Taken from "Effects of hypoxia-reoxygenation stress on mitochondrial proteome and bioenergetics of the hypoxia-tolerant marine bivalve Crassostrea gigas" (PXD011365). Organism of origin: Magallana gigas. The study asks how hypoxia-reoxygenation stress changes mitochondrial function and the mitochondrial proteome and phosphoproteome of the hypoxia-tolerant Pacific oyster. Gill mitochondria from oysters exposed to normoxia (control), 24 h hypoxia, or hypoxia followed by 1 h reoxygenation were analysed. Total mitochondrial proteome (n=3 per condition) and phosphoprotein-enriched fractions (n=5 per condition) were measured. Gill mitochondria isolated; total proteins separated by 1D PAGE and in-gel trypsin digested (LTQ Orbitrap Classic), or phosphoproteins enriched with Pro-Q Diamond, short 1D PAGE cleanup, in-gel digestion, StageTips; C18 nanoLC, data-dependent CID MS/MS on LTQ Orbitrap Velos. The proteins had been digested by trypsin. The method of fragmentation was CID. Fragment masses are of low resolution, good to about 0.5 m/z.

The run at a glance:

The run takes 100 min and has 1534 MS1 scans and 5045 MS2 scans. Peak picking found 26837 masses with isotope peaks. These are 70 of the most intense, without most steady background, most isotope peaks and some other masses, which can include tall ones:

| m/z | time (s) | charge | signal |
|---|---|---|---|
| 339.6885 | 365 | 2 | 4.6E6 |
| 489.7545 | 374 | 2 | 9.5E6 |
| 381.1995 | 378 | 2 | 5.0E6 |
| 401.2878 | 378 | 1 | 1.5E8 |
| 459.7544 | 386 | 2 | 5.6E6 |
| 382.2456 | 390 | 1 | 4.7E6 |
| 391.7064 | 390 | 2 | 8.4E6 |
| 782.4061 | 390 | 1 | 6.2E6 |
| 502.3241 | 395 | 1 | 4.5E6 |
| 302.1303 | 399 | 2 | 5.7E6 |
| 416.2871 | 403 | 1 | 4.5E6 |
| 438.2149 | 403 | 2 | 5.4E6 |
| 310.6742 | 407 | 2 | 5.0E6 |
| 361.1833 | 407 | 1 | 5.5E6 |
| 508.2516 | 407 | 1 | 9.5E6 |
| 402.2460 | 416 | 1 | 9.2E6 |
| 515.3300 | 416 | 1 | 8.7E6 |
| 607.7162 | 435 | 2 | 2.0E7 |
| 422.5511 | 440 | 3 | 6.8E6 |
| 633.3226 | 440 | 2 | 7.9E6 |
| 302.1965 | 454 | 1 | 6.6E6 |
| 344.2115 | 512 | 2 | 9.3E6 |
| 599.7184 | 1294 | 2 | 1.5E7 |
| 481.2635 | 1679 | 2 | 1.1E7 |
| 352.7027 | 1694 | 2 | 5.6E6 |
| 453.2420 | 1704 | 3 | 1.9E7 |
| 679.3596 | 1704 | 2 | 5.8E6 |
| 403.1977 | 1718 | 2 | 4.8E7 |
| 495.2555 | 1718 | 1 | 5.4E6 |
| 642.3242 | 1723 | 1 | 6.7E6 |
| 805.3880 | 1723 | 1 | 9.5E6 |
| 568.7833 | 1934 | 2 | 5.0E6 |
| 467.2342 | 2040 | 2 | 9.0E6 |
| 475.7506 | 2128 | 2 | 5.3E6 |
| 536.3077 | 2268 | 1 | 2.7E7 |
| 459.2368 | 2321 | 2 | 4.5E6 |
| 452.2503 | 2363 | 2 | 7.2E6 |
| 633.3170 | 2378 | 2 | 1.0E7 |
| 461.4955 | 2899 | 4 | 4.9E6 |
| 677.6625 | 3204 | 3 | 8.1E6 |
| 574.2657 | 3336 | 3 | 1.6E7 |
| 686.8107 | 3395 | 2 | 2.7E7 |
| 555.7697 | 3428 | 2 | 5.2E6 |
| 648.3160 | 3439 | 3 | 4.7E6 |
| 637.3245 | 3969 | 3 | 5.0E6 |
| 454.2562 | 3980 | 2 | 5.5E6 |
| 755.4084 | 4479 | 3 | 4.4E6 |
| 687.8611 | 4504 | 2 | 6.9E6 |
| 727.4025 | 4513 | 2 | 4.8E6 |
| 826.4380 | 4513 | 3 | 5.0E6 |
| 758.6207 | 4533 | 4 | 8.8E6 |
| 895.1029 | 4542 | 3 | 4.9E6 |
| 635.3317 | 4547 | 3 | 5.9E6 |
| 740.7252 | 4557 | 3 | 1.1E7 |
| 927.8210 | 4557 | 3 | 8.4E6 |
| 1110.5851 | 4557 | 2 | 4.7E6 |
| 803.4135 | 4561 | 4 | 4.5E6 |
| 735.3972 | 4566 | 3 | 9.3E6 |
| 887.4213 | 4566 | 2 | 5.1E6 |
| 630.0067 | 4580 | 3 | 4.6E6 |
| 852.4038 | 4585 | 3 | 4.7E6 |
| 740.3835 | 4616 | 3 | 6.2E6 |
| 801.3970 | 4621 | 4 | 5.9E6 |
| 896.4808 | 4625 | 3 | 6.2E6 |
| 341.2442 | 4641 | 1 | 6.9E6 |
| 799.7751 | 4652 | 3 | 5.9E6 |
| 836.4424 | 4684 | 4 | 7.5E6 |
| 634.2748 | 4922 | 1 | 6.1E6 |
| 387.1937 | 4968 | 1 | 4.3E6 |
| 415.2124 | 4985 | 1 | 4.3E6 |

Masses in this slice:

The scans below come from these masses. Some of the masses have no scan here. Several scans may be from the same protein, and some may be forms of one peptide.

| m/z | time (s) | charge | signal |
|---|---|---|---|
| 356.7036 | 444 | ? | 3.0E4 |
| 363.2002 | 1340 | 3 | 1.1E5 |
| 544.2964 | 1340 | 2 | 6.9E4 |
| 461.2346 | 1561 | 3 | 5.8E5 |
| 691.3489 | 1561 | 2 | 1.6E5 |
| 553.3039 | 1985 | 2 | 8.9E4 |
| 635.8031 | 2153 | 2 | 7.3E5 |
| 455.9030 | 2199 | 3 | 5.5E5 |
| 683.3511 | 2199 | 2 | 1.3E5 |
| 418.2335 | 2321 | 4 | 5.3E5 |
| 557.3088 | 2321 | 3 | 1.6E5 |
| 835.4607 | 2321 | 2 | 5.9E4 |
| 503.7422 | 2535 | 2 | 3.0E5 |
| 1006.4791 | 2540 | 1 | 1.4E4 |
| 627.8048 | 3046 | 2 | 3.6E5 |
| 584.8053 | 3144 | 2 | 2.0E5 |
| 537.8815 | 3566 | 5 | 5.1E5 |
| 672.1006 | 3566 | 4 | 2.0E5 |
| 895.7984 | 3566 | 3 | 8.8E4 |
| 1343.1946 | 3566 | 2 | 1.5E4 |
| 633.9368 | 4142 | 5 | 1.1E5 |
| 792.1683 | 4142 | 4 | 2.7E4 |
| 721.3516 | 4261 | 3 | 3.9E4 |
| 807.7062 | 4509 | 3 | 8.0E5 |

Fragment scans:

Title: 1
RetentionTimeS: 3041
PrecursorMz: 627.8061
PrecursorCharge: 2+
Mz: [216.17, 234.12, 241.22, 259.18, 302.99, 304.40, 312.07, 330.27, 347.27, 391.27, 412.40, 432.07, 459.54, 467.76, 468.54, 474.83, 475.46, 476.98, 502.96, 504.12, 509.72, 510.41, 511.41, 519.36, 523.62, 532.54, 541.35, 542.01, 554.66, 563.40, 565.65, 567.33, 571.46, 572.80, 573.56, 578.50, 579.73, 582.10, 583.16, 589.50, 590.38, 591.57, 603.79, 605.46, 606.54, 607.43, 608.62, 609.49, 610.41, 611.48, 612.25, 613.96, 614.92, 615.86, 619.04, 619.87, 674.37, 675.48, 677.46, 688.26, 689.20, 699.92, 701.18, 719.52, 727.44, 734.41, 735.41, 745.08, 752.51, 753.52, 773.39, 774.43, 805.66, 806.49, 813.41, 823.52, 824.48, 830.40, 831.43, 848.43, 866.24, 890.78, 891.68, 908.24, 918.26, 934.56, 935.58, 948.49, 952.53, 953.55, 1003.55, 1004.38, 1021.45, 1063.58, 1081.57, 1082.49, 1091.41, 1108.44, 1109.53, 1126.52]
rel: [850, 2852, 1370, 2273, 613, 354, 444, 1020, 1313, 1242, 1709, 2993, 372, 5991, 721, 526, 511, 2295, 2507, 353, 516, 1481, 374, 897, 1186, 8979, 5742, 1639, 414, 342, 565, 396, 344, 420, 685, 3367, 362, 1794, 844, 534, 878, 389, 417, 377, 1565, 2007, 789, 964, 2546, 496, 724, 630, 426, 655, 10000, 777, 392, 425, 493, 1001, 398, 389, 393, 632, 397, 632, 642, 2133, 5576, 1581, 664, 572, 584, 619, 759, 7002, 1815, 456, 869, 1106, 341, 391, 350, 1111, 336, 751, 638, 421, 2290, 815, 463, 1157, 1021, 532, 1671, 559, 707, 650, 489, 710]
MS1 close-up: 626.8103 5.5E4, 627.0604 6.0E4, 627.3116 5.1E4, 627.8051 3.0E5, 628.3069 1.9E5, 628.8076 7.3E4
Annotation:
ion	m/z
y2 +SK	234.12
y3 +L	347.27
y4 +Y	510.41
y6 +KN	752.51
y7 +A	823.52
y7++	412.40
y8 +E	952.53
y8++	476.98
y9 +E	1081.57
y9++	541.35
b2 +(+42.01)-ME	302.99
b3 +E	432.07
b7	908.24
b8 +L	1021.45
b9 +S	1108.44
y2-H2O	216.17
y3-NH3	330.27
y6-H2O	734.41
y6-NH3	735.41
y7-NH3	806.49
y8-H2O	934.56
y8-H2O++	467.76
y9-H2O	1063.58
y9-H2O++	532.54
b6-H2O	727.44
b8-H2O	1003.55
b8-NH3	1004.38
b9-NH3	1091.41
p-H2O++	619.04
y4 isotope	511.41
y6 isotope	753.52
y7 isotope	824.48
y8 isotope	953.55
y9 isotope	1082.49
b9 isotope	1109.53
Assignment: (+42.01)-MEEAKNYLSK
Posterior probability: 99%
Not ruled out: none

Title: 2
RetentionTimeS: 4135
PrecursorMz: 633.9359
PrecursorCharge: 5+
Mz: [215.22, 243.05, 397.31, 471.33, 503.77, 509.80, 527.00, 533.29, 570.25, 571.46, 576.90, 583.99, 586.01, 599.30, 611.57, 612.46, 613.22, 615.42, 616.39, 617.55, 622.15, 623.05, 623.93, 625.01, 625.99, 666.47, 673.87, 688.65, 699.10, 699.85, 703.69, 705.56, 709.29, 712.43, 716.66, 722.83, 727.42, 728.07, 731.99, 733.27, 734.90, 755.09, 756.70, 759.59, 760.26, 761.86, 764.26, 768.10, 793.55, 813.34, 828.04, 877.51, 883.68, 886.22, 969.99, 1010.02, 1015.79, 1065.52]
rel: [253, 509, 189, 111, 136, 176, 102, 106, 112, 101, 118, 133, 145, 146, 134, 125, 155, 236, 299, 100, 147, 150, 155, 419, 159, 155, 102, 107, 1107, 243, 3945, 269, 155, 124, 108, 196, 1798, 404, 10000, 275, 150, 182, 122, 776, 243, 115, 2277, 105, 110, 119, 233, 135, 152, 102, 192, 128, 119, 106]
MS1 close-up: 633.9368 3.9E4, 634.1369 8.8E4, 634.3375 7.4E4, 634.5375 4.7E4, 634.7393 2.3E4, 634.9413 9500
Annotation:
ion	m/z
y13++	764.26
y18+++	705.56
b2 +IE	243.05
a2	215.22
Assignment: IELPREQWTELDEDKLYLTPHVEAIK
Posterior probability: 90%
Not ruled out: none

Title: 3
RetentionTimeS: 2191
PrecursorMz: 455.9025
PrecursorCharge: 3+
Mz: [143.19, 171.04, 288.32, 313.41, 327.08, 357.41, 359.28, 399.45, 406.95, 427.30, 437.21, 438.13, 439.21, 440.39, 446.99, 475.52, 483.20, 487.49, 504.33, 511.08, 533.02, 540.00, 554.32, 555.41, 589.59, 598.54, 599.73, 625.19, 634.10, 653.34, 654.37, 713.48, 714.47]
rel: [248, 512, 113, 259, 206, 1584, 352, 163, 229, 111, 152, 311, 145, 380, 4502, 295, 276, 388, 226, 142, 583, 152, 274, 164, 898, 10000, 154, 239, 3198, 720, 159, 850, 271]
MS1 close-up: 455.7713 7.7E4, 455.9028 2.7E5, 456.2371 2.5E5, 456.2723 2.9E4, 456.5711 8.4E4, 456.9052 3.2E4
Annotation:
ion	m/z
y3 +ALR	359.28
y4 +Q	487.49
y6 +PE	713.48
y6++	357.41
y7++ +V	406.95
y8++ +H	475.52
y9++ +D	533.02
y10++ +M	598.54
y11++ +A	634.10
b2 +VA	171.04
b5 +MDH	554.32
b6 +V	653.34
b8++ +PE	440.39
b9++ +Q	504.33
y10-H2O++	589.59
a2	143.19
b6 isotope	654.37
y6 isotope	714.47
Assignment: VAMDHVPEQALR
Posterior probability: 99%
Not ruled out: none

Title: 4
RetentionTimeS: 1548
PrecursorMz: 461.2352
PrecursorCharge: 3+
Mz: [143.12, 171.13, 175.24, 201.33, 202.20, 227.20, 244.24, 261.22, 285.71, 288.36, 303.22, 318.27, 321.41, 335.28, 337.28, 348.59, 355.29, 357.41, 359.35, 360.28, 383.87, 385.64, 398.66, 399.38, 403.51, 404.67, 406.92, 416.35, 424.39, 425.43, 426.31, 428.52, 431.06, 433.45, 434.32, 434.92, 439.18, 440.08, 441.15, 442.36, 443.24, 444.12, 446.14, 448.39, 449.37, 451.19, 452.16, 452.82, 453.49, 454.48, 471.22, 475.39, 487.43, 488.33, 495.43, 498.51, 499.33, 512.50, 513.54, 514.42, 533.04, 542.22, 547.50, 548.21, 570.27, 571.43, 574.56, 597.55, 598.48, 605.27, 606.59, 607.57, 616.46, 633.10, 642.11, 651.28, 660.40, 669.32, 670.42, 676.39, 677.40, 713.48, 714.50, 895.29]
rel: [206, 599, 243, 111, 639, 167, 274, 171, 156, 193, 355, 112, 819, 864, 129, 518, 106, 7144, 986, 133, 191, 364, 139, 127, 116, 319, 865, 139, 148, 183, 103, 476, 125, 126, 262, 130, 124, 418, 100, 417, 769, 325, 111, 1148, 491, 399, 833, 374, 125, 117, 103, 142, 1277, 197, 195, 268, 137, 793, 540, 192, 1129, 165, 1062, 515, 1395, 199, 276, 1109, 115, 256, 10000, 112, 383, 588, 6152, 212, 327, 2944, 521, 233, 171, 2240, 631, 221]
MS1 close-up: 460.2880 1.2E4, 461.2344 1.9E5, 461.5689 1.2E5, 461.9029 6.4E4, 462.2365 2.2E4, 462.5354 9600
Against scan 3, this peptide measures about 16.00 Da heavier. Shared peaks include that scan's b2, y3, y4, y6, y6++, y7++ and y9++. Shifted by that mass, divided by the ion's charge: that scan's b5 to 570.27, b6 to 669.32, b8++ to 448.39, b9++ to 512.50, y10++ to 606.59.
Annotation:
ion	m/z
y1 +R	175.24
y3 +AL	359.35
y4 +Q	487.43
y4++	244.24
y5 +E	616.46
y6 +P	713.48
y6++	357.41
y7++ +V	406.92
y9++ +DH	533.04
y10++ +M(+15.99)	606.59
y11++ +A	642.11
b2 +VA	171.13
b5 +M(+15.99)DH	570.27
b6 +V	669.32
b6++	335.28
b8++ +PE	448.39
b9++ +Q	512.50
y10-H2O++	597.55
a2	143.12
y3 isotope	360.28
y4 isotope	488.33
b5 isotope	571.43
b6 isotope	670.42
y6 isotope	714.50
Assignment: VAM(+15.99)DHVPEQALR
Posterior probability: 99%
Not ruled out: none

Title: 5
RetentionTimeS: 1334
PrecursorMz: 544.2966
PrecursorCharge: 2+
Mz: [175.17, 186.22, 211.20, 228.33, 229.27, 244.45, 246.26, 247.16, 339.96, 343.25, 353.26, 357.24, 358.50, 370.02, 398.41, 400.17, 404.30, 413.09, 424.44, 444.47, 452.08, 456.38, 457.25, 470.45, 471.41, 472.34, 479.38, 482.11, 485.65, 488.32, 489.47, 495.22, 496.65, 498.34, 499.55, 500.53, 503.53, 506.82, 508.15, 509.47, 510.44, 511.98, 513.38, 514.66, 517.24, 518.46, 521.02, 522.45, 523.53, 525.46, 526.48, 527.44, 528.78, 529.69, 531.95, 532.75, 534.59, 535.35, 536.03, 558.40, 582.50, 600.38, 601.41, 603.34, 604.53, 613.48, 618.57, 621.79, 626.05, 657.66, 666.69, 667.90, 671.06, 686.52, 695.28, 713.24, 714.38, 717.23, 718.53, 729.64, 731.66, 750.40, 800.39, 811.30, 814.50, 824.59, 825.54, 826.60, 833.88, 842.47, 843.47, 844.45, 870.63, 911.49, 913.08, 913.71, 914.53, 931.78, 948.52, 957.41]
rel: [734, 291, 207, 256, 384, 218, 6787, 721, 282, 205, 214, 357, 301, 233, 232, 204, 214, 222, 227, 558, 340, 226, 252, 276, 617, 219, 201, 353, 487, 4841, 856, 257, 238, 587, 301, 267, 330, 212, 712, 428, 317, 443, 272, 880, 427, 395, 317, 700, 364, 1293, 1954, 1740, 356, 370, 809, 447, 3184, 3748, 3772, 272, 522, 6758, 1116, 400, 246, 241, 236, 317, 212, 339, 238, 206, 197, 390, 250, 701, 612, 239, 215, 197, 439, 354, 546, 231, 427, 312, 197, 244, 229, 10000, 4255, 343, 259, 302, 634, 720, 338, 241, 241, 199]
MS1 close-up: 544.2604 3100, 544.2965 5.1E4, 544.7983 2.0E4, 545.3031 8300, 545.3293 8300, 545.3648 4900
Annotation:
ion	m/z
y1 +R	175.17
y2 +A	246.26
y4 +LE	488.32
y5 +D	603.34
b5	600.38
b7 +LE	842.47
p-H2O++	535.35
y4 isotope	489.47
b5 isotope	601.41
b7 isotope	843.47
Assignment: ISRQDLEAR
Posterior probability: 99%
Not ruled out: none

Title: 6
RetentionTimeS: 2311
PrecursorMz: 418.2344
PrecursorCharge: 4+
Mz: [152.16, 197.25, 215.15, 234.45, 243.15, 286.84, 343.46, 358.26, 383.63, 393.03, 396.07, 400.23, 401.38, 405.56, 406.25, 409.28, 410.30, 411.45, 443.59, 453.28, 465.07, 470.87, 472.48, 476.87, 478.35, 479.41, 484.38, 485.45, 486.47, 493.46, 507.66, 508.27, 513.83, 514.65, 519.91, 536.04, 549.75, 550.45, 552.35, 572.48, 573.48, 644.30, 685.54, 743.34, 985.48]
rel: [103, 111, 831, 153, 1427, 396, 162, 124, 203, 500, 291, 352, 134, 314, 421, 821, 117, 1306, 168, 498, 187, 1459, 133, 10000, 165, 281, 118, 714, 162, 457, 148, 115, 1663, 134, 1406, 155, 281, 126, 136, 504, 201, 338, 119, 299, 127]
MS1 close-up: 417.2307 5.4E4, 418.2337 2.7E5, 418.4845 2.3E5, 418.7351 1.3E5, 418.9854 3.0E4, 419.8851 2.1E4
Annotation:
ion	m/z
y4	485.45
y5 +S	572.48
y5++	286.84
y7++ +VL	393.03
y12+++	453.28
y13+++ +A	476.87
y14+++ +E	519.91
b2 +LE	243.15
b9++	493.46
b10++ +L	549.75
y13-H2O+++	470.87
y14-H2O+++	513.83
a2	215.15
y4 isotope	486.47
y5 isotope	573.48
Assignment: LEAGERDDVLSPLKK
Posterior probability: 99%
Not ruled out: none

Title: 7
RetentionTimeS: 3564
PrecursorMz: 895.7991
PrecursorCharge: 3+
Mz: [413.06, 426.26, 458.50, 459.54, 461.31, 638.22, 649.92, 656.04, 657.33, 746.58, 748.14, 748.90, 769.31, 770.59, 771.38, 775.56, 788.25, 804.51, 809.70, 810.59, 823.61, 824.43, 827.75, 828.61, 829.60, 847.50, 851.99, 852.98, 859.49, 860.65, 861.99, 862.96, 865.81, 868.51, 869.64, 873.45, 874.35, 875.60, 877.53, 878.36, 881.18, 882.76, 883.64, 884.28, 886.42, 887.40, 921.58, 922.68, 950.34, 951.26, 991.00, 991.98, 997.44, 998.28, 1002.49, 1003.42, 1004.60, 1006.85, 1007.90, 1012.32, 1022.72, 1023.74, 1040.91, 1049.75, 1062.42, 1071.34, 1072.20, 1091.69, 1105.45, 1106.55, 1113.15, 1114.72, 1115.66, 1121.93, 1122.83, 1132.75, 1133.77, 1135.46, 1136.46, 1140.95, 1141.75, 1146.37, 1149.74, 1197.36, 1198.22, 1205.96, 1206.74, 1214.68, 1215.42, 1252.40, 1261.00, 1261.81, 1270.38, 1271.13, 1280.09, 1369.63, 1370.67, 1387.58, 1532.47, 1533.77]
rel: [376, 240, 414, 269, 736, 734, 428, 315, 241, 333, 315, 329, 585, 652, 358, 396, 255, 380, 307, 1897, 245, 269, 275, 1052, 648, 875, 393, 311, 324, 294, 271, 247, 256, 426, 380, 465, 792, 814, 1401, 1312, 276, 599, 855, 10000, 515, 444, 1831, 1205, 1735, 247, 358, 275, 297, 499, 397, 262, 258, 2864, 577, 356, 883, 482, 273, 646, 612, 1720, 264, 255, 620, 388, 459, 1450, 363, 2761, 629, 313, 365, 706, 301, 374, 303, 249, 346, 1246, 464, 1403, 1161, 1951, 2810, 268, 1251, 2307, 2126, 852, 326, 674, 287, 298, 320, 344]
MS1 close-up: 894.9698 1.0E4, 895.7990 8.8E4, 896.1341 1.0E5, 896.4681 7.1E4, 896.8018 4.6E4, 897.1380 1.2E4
Annotation:
ion	m/z
y7	824.43
y8 +P	921.58
y9 +T	1022.72
y11++ +YL	649.92
y16++	950.34
y17++ +L	1006.85
y18++ +E	1071.34
y19++ +T	1121.93
y20++ +W	1214.68
b9	1146.37
b11 +KL	1387.58
b21++	1270.38
b6-H2O	769.31
b7-H2O	884.28
b20-H2O++	1197.36
b20++ or y20-H2O++	1205.96
y8 isotope	922.68
y9 isotope	1023.74
Assignment: EQWTELDEDKLYLTPHVEAIKK
Posterior probability: 99%
Not ruled out: none

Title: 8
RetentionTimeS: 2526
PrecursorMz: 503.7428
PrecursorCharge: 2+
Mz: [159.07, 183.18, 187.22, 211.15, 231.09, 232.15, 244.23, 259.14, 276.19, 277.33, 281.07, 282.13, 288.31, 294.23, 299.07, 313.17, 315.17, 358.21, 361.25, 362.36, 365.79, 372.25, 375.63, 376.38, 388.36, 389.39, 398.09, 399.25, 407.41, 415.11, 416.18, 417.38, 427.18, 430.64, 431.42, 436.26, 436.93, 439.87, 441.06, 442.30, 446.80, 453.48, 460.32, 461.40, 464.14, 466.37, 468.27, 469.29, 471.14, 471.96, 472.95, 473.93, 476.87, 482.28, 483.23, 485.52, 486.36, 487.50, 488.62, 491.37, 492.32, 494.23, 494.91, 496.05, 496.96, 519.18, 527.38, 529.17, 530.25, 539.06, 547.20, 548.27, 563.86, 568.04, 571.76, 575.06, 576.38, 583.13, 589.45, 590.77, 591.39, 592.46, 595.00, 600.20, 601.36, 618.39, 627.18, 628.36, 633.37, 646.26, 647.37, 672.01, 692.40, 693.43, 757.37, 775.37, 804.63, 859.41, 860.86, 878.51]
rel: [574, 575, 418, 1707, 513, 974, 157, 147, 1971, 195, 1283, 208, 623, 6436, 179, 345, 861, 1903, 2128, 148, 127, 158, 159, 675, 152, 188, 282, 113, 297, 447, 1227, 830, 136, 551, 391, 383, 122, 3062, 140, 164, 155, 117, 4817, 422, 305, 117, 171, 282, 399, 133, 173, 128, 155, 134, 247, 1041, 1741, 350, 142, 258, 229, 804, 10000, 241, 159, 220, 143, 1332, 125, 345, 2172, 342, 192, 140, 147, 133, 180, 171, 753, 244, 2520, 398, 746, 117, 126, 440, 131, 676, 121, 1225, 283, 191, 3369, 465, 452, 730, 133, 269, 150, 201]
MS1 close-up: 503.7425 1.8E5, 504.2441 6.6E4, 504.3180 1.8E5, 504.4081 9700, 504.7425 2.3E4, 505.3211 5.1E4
Annotation:
ion	m/z
y2 +GR	232.15
y3 +E	361.25
y4 +V	460.32
y5 +M	591.39
y6 +T	692.40
y7 +W	878.51
y7++	439.87
b3 +AGW	315.17
b4 +T	416.18
b5 +M	547.20
b6 +V	646.26
b7 +E	775.37
b5-H2O	529.17
b6-H2O	628.36
b7-H2O	757.37
p-H2O++	494.91
immonium W	159.07
y3 isotope	362.36
y4 isotope	461.40
b5-H2O isotope	530.25
b5 isotope	548.27
y5 isotope	592.46
b6 isotope	647.37
y6 isotope	693.43
Assignment: AGWTMVEGR
Posterior probability: 99%
Not ruled out: none

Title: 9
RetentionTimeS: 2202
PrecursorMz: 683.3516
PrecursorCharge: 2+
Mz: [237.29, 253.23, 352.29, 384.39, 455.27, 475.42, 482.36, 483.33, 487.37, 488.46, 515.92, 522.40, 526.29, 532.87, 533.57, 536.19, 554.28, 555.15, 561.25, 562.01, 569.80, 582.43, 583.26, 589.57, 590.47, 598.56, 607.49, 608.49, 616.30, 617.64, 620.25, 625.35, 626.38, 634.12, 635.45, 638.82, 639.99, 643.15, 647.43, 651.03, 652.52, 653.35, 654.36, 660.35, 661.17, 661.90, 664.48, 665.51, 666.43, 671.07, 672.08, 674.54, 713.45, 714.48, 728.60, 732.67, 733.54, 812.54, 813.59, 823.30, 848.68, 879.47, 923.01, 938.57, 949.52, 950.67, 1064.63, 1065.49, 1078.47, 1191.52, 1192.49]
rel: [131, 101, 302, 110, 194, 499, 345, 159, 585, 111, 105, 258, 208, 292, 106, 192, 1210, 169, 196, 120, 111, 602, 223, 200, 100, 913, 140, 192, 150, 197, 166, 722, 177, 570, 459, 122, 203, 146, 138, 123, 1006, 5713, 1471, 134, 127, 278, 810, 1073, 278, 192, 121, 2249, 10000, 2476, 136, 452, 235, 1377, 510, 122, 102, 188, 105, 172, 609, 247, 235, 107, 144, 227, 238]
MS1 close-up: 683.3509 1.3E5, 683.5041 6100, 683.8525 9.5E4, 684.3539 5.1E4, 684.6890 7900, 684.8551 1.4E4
The same neutral mass as scan 3, at another charge and at about the same time. The peaks in common include scan 3's b5, b6, y4, y6, y8++, y9++ and y10++.
Annotation:
ion	m/z
y4	487.37
y6 +PE	713.45
y7 +V	812.54
y8 +H	949.52
y8++	475.42
y9 +D	1064.63
y9++	532.87
y10++ +M	598.56
b5	554.28
b6 +V	653.35
b11	1191.52
b6-H2O	635.45
a5	526.29
p-H2O++	674.54
y4 isotope	488.46
b5 isotope	555.15
b6 isotope	654.36
y6 isotope	714.48
y7 isotope	813.59
y8 isotope	950.67
y9 isotope	1065.49
Assignment: VAMDHVPEQALR
Posterior probability: 99%
Not ruled out: none

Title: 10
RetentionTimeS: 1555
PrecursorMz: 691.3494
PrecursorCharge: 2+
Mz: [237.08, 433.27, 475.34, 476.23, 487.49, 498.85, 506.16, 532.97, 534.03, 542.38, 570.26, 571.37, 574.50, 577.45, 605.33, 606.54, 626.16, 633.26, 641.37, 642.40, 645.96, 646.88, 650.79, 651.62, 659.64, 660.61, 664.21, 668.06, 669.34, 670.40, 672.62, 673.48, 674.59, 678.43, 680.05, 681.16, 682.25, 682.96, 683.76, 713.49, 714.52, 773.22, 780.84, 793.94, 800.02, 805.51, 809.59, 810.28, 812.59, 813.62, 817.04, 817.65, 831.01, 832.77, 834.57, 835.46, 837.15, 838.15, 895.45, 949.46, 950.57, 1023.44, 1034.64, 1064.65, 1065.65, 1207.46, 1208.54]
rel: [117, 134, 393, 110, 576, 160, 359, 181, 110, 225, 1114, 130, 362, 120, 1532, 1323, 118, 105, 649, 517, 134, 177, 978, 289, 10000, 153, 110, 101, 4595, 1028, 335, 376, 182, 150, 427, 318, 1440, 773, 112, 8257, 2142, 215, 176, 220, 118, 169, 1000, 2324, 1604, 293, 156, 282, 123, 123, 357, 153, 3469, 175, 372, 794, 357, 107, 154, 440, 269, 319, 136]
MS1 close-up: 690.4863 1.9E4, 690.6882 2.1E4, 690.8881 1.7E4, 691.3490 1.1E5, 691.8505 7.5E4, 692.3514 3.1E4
Same neutral mass as scan 4, in a different charge state and at about the same time. Shared peaks include scan 4's b5, b6, y4 and y6.
Annotation:
ion	m/z
y4	487.49
y6 +PE	713.49
y7 +V	812.59
y8 +H	949.46
y8++	475.34
y9 +D	1064.65
b5	570.26
b6 +V	669.34
b8 +PE	895.45
a5	542.38
a6	641.37
p-H2O++	682.25
b5 isotope	571.37
b6 isotope	670.40
y6 isotope	714.52
y7 isotope	813.62
y8 isotope	950.57
y9 isotope	1065.65
Assignment: VAM(+15.99)DHVPEQALR
Posterior probability: 99%
Not ruled out: none

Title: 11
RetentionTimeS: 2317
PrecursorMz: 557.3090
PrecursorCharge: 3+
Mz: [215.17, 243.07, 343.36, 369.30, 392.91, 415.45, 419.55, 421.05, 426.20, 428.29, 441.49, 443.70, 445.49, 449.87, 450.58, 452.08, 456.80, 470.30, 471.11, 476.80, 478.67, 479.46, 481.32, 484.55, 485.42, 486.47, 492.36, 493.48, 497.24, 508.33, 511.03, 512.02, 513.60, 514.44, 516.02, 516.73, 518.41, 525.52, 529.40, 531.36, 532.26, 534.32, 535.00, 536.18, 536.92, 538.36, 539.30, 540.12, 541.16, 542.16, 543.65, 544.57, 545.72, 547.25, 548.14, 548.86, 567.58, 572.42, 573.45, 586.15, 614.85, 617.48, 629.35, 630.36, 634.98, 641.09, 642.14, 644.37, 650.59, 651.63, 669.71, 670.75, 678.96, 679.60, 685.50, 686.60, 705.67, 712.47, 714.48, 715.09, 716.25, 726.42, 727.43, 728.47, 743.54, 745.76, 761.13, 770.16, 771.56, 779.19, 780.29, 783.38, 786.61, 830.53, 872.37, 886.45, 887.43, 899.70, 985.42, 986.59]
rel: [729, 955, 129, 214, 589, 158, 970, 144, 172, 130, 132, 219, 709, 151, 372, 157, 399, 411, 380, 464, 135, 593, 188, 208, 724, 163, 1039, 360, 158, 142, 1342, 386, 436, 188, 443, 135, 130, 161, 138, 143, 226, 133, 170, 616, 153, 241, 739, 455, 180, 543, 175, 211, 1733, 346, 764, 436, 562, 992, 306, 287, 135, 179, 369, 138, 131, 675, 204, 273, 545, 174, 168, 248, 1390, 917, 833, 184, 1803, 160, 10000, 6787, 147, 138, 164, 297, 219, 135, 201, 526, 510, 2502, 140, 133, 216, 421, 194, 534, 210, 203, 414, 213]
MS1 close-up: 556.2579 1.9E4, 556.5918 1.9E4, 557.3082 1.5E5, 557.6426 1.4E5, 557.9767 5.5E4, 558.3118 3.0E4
Same neutral mass as scan 6, in a different charge state and at about the same time. Shared peaks include that scan's b2, y4, y5 and y7++.
Annotation:
ion	m/z
y4	485.42
y5 +S	572.42
y6 +L	685.50
y7++ +V	392.91
y8 +D	899.70
y11++ +ERD	650.59
y12++ +G	678.96
y13++ +A	714.48
y14++ +E	779.19
b2 +LE	243.07
b8	886.45
b9 +V	985.42
y13-H2O++	705.67
a2	215.17
y4 isotope	486.47
y5 isotope	573.45
y6 isotope	686.60
b8 isotope	887.43
b9 isotope	986.59
Assignment: LEAGERDDVLSPLKK
Posterior probability: 99%
Not ruled out: none

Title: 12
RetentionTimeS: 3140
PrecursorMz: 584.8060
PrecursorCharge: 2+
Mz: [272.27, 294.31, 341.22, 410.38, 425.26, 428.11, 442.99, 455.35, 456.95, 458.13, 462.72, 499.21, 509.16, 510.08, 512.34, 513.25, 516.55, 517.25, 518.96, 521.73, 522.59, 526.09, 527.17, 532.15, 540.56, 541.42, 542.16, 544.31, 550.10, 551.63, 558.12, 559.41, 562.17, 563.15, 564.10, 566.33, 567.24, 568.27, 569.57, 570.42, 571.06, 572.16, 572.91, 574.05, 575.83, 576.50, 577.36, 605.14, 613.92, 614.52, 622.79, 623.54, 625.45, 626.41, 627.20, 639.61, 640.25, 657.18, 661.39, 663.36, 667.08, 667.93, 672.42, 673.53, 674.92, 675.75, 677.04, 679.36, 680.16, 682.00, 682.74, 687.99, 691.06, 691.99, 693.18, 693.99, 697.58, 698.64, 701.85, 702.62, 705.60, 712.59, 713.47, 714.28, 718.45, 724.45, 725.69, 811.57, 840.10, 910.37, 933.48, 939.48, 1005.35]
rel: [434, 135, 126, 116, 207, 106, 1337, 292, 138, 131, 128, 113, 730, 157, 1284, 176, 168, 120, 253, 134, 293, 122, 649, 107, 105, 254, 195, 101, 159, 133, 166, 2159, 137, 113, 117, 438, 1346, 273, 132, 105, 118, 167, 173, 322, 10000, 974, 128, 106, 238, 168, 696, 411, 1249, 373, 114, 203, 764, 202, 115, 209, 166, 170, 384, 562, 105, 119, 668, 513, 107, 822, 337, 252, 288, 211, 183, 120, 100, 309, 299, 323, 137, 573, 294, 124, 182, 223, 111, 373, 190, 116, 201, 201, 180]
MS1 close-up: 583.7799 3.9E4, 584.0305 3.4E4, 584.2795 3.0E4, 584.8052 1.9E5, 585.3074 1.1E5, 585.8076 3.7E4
Annotation:
ion	m/z
y3 +MFK	425.26
y4 +S	512.34
y5 +I	625.45
y6 +V	724.45
y7 +S	811.57
y8 +Q	939.48
p-H2O++	575.83
y4 isotope	513.25
y5 isotope	626.41
Assignment: QTQSVISMFK
Posterior probability: 95%
Not ruled out: none

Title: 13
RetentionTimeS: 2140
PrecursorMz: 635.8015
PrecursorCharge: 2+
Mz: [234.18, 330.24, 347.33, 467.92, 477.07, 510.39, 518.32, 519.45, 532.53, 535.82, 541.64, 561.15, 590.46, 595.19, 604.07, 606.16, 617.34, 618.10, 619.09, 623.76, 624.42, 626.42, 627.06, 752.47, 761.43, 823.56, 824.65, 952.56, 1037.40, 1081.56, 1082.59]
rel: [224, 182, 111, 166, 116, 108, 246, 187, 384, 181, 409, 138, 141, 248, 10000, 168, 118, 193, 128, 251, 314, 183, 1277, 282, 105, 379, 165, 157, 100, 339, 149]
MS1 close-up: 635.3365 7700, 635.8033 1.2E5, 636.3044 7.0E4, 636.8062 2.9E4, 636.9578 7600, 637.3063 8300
Relative to scan 1, the neutral mass is about 15.99 Da heavier. Shared peaks include scan 1's y2, y4, y6, y7, y9 and y9++.
Annotation:
ion	m/z
y2 +SK	234.18
y4 +YL	510.39
y5 +N	624.42
y6 +K	752.47
y7 +A	823.56
y9 +EE	1081.56
y9++	541.64
y9-H2O++	532.53
p-H2O++	627.06
y7 isotope	824.65
y9 isotope	1082.59
Assignment: (+42.01)-M(+15.99)EEAKNYLSK
Posterior probability: 99%
Not ruled out: none

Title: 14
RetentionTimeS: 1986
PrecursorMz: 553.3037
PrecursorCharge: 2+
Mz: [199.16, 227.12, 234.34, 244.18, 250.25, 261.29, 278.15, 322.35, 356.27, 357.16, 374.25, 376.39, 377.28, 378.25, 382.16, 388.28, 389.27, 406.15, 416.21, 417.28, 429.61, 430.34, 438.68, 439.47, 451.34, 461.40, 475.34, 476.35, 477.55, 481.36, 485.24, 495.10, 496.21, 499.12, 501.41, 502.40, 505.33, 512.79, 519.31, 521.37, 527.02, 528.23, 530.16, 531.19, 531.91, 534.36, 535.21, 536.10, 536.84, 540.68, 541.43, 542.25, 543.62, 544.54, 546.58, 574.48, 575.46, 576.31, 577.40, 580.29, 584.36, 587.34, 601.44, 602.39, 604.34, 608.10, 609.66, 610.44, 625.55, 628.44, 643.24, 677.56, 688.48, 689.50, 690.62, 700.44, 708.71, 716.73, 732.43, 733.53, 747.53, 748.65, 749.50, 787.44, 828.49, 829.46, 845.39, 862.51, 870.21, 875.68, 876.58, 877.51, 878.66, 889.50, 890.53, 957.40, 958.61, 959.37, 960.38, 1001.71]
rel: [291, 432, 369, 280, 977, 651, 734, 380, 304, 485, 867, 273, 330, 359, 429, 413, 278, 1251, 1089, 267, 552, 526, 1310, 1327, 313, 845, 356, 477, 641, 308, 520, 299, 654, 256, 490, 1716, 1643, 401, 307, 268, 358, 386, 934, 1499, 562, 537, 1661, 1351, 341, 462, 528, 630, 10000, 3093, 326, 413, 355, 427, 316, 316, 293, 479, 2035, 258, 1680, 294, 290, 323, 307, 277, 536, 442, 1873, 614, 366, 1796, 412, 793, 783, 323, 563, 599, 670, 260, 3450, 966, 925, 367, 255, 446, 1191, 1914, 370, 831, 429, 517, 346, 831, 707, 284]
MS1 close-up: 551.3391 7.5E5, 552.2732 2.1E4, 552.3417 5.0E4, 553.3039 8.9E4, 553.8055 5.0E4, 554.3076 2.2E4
Annotation:
ion	m/z
y3 +INK	374.25
y4 +Q	502.40
y5 +V	601.44
y6 +V	700.44
y7 +Q	828.49
b2 +NY	278.15
b3 +Q	406.15
b4 +V	505.33
b5 +V	604.34
b6 +Q	732.43
b7 +I	845.39
b8 +N	959.37
y2-NH3	244.18
y3-H2O	356.27
y4-NH3	485.24
y5-NH3	584.36
b5-NH3	587.34
a2	250.25
a3	378.25
y5 isotope	602.39
b6 isotope	733.53
y7 isotope	829.46
Assignment: NYQVVQINK
Posterior probability: 99%
Not ruled out: none

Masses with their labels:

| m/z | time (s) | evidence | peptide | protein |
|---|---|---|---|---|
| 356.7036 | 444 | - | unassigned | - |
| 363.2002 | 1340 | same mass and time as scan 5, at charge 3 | ISRQDLEAR | Cytochrome b-c1 complex subunit 7 (A0A8W8MRJ6) |
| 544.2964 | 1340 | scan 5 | ISRQDLEAR | Cytochrome b-c1 complex subunit 7 (A0A8W8MRJ6) |
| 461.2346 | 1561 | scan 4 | VAM(+15.99)DHVPEQALR | Ragulator complex protein LAMTOR3 (A0A8W8MRK3) |
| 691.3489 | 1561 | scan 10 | VAM(+15.99)DHVPEQALR | Ragulator complex protein LAMTOR3 (A0A8W8MRK3) |
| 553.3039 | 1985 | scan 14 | NYQVVQINK | Ragulator complex protein LAMTOR3 (A0A8W8MRK3) |
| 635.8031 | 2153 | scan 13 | (+42.01)-M(+15.99)EEAKNYLSK | Ragulator complex protein LAMTOR3 (A0A8W8MRK3) |
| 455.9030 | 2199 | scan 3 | VAMDHVPEQALR | Ragulator complex protein LAMTOR3 (A0A8W8MRK3) |
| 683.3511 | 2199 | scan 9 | VAMDHVPEQALR | Ragulator complex protein LAMTOR3 (A0A8W8MRK3) |
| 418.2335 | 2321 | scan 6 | LEAGERDDVLSPLKK | 4a-hydroxytetrahydrobiopterin dehydratase (A0A8W8L9T5) |
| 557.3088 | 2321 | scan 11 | LEAGERDDVLSPLKK | 4a-hydroxytetrahydrobiopterin dehydratase (A0A8W8L9T5) |
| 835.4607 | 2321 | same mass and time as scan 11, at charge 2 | LEAGERDDVLSPLKK | 4a-hydroxytetrahydrobiopterin dehydratase (A0A8W8L9T5) |
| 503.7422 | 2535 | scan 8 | AGWTMVEGR | 4a-hydroxytetrahydrobiopterin dehydratase (A0A8W8L9T5) |
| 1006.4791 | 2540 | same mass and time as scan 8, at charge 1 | AGWTMVEGR | 4a-hydroxytetrahydrobiopterin dehydratase (A0A8W8L9T5) |
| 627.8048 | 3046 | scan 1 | (+42.01)-MEEAKNYLSK | Ragulator complex protein LAMTOR3 (A0A8W8MRK3) |
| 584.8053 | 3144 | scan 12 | QTQSVISMFK | Ragulator complex protein LAMTOR3 (A0A8W8MRK3) |
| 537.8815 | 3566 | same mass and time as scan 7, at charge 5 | EQWTELDEDKLYLTPHVEAIKK | Cytochrome b-c1 complex subunit 7 (A0A8W8MRJ6) |
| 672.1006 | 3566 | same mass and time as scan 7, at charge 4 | EQWTELDEDKLYLTPHVEAIKK | Cytochrome b-c1 complex subunit 7 (A0A8W8MRJ6) |
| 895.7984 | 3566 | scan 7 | EQWTELDEDKLYLTPHVEAIKK | Cytochrome b-c1 complex subunit 7 (A0A8W8MRJ6) |
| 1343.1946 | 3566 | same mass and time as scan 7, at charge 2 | EQWTELDEDKLYLTPHVEAIKK | Cytochrome b-c1 complex subunit 7 (A0A8W8MRJ6) |
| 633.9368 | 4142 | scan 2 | IELPREQWTELDEDKLYLTPHVEAIK | Cytochrome b-c1 complex subunit 7 (A0A8W8MRJ6) |
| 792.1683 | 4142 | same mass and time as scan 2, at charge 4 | IELPREQWTELDEDKLYLTPHVEAIK | Cytochrome b-c1 complex subunit 7 (A0A8W8MRJ6) |
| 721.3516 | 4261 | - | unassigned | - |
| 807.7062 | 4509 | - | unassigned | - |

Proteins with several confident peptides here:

- Scans 1, 3, 4, 9, 10, 12, 13 and 14: 4 peptides of Ragulator complex protein LAMTOR3 (A0A8W8MRK3, Magallana gigas). These scans cover residues 1-10, 34-45 and 66-84 of its 123 residues.
- Scans 2, 5 and 7: 3 peptides of Cytochrome b-c1 complex subunit 7 (A0A8W8MRJ6, Magallana gigas). These scans cover residues 53-61 and 76-102 of its 114 residues.
- Scans 6, 8 and 11: 2 peptides of 4a-hydroxytetrahydrobiopterin dehydratase (A0A8W8L9T5, Magallana gigas). These scans cover residues 43-66 of its 137 residues.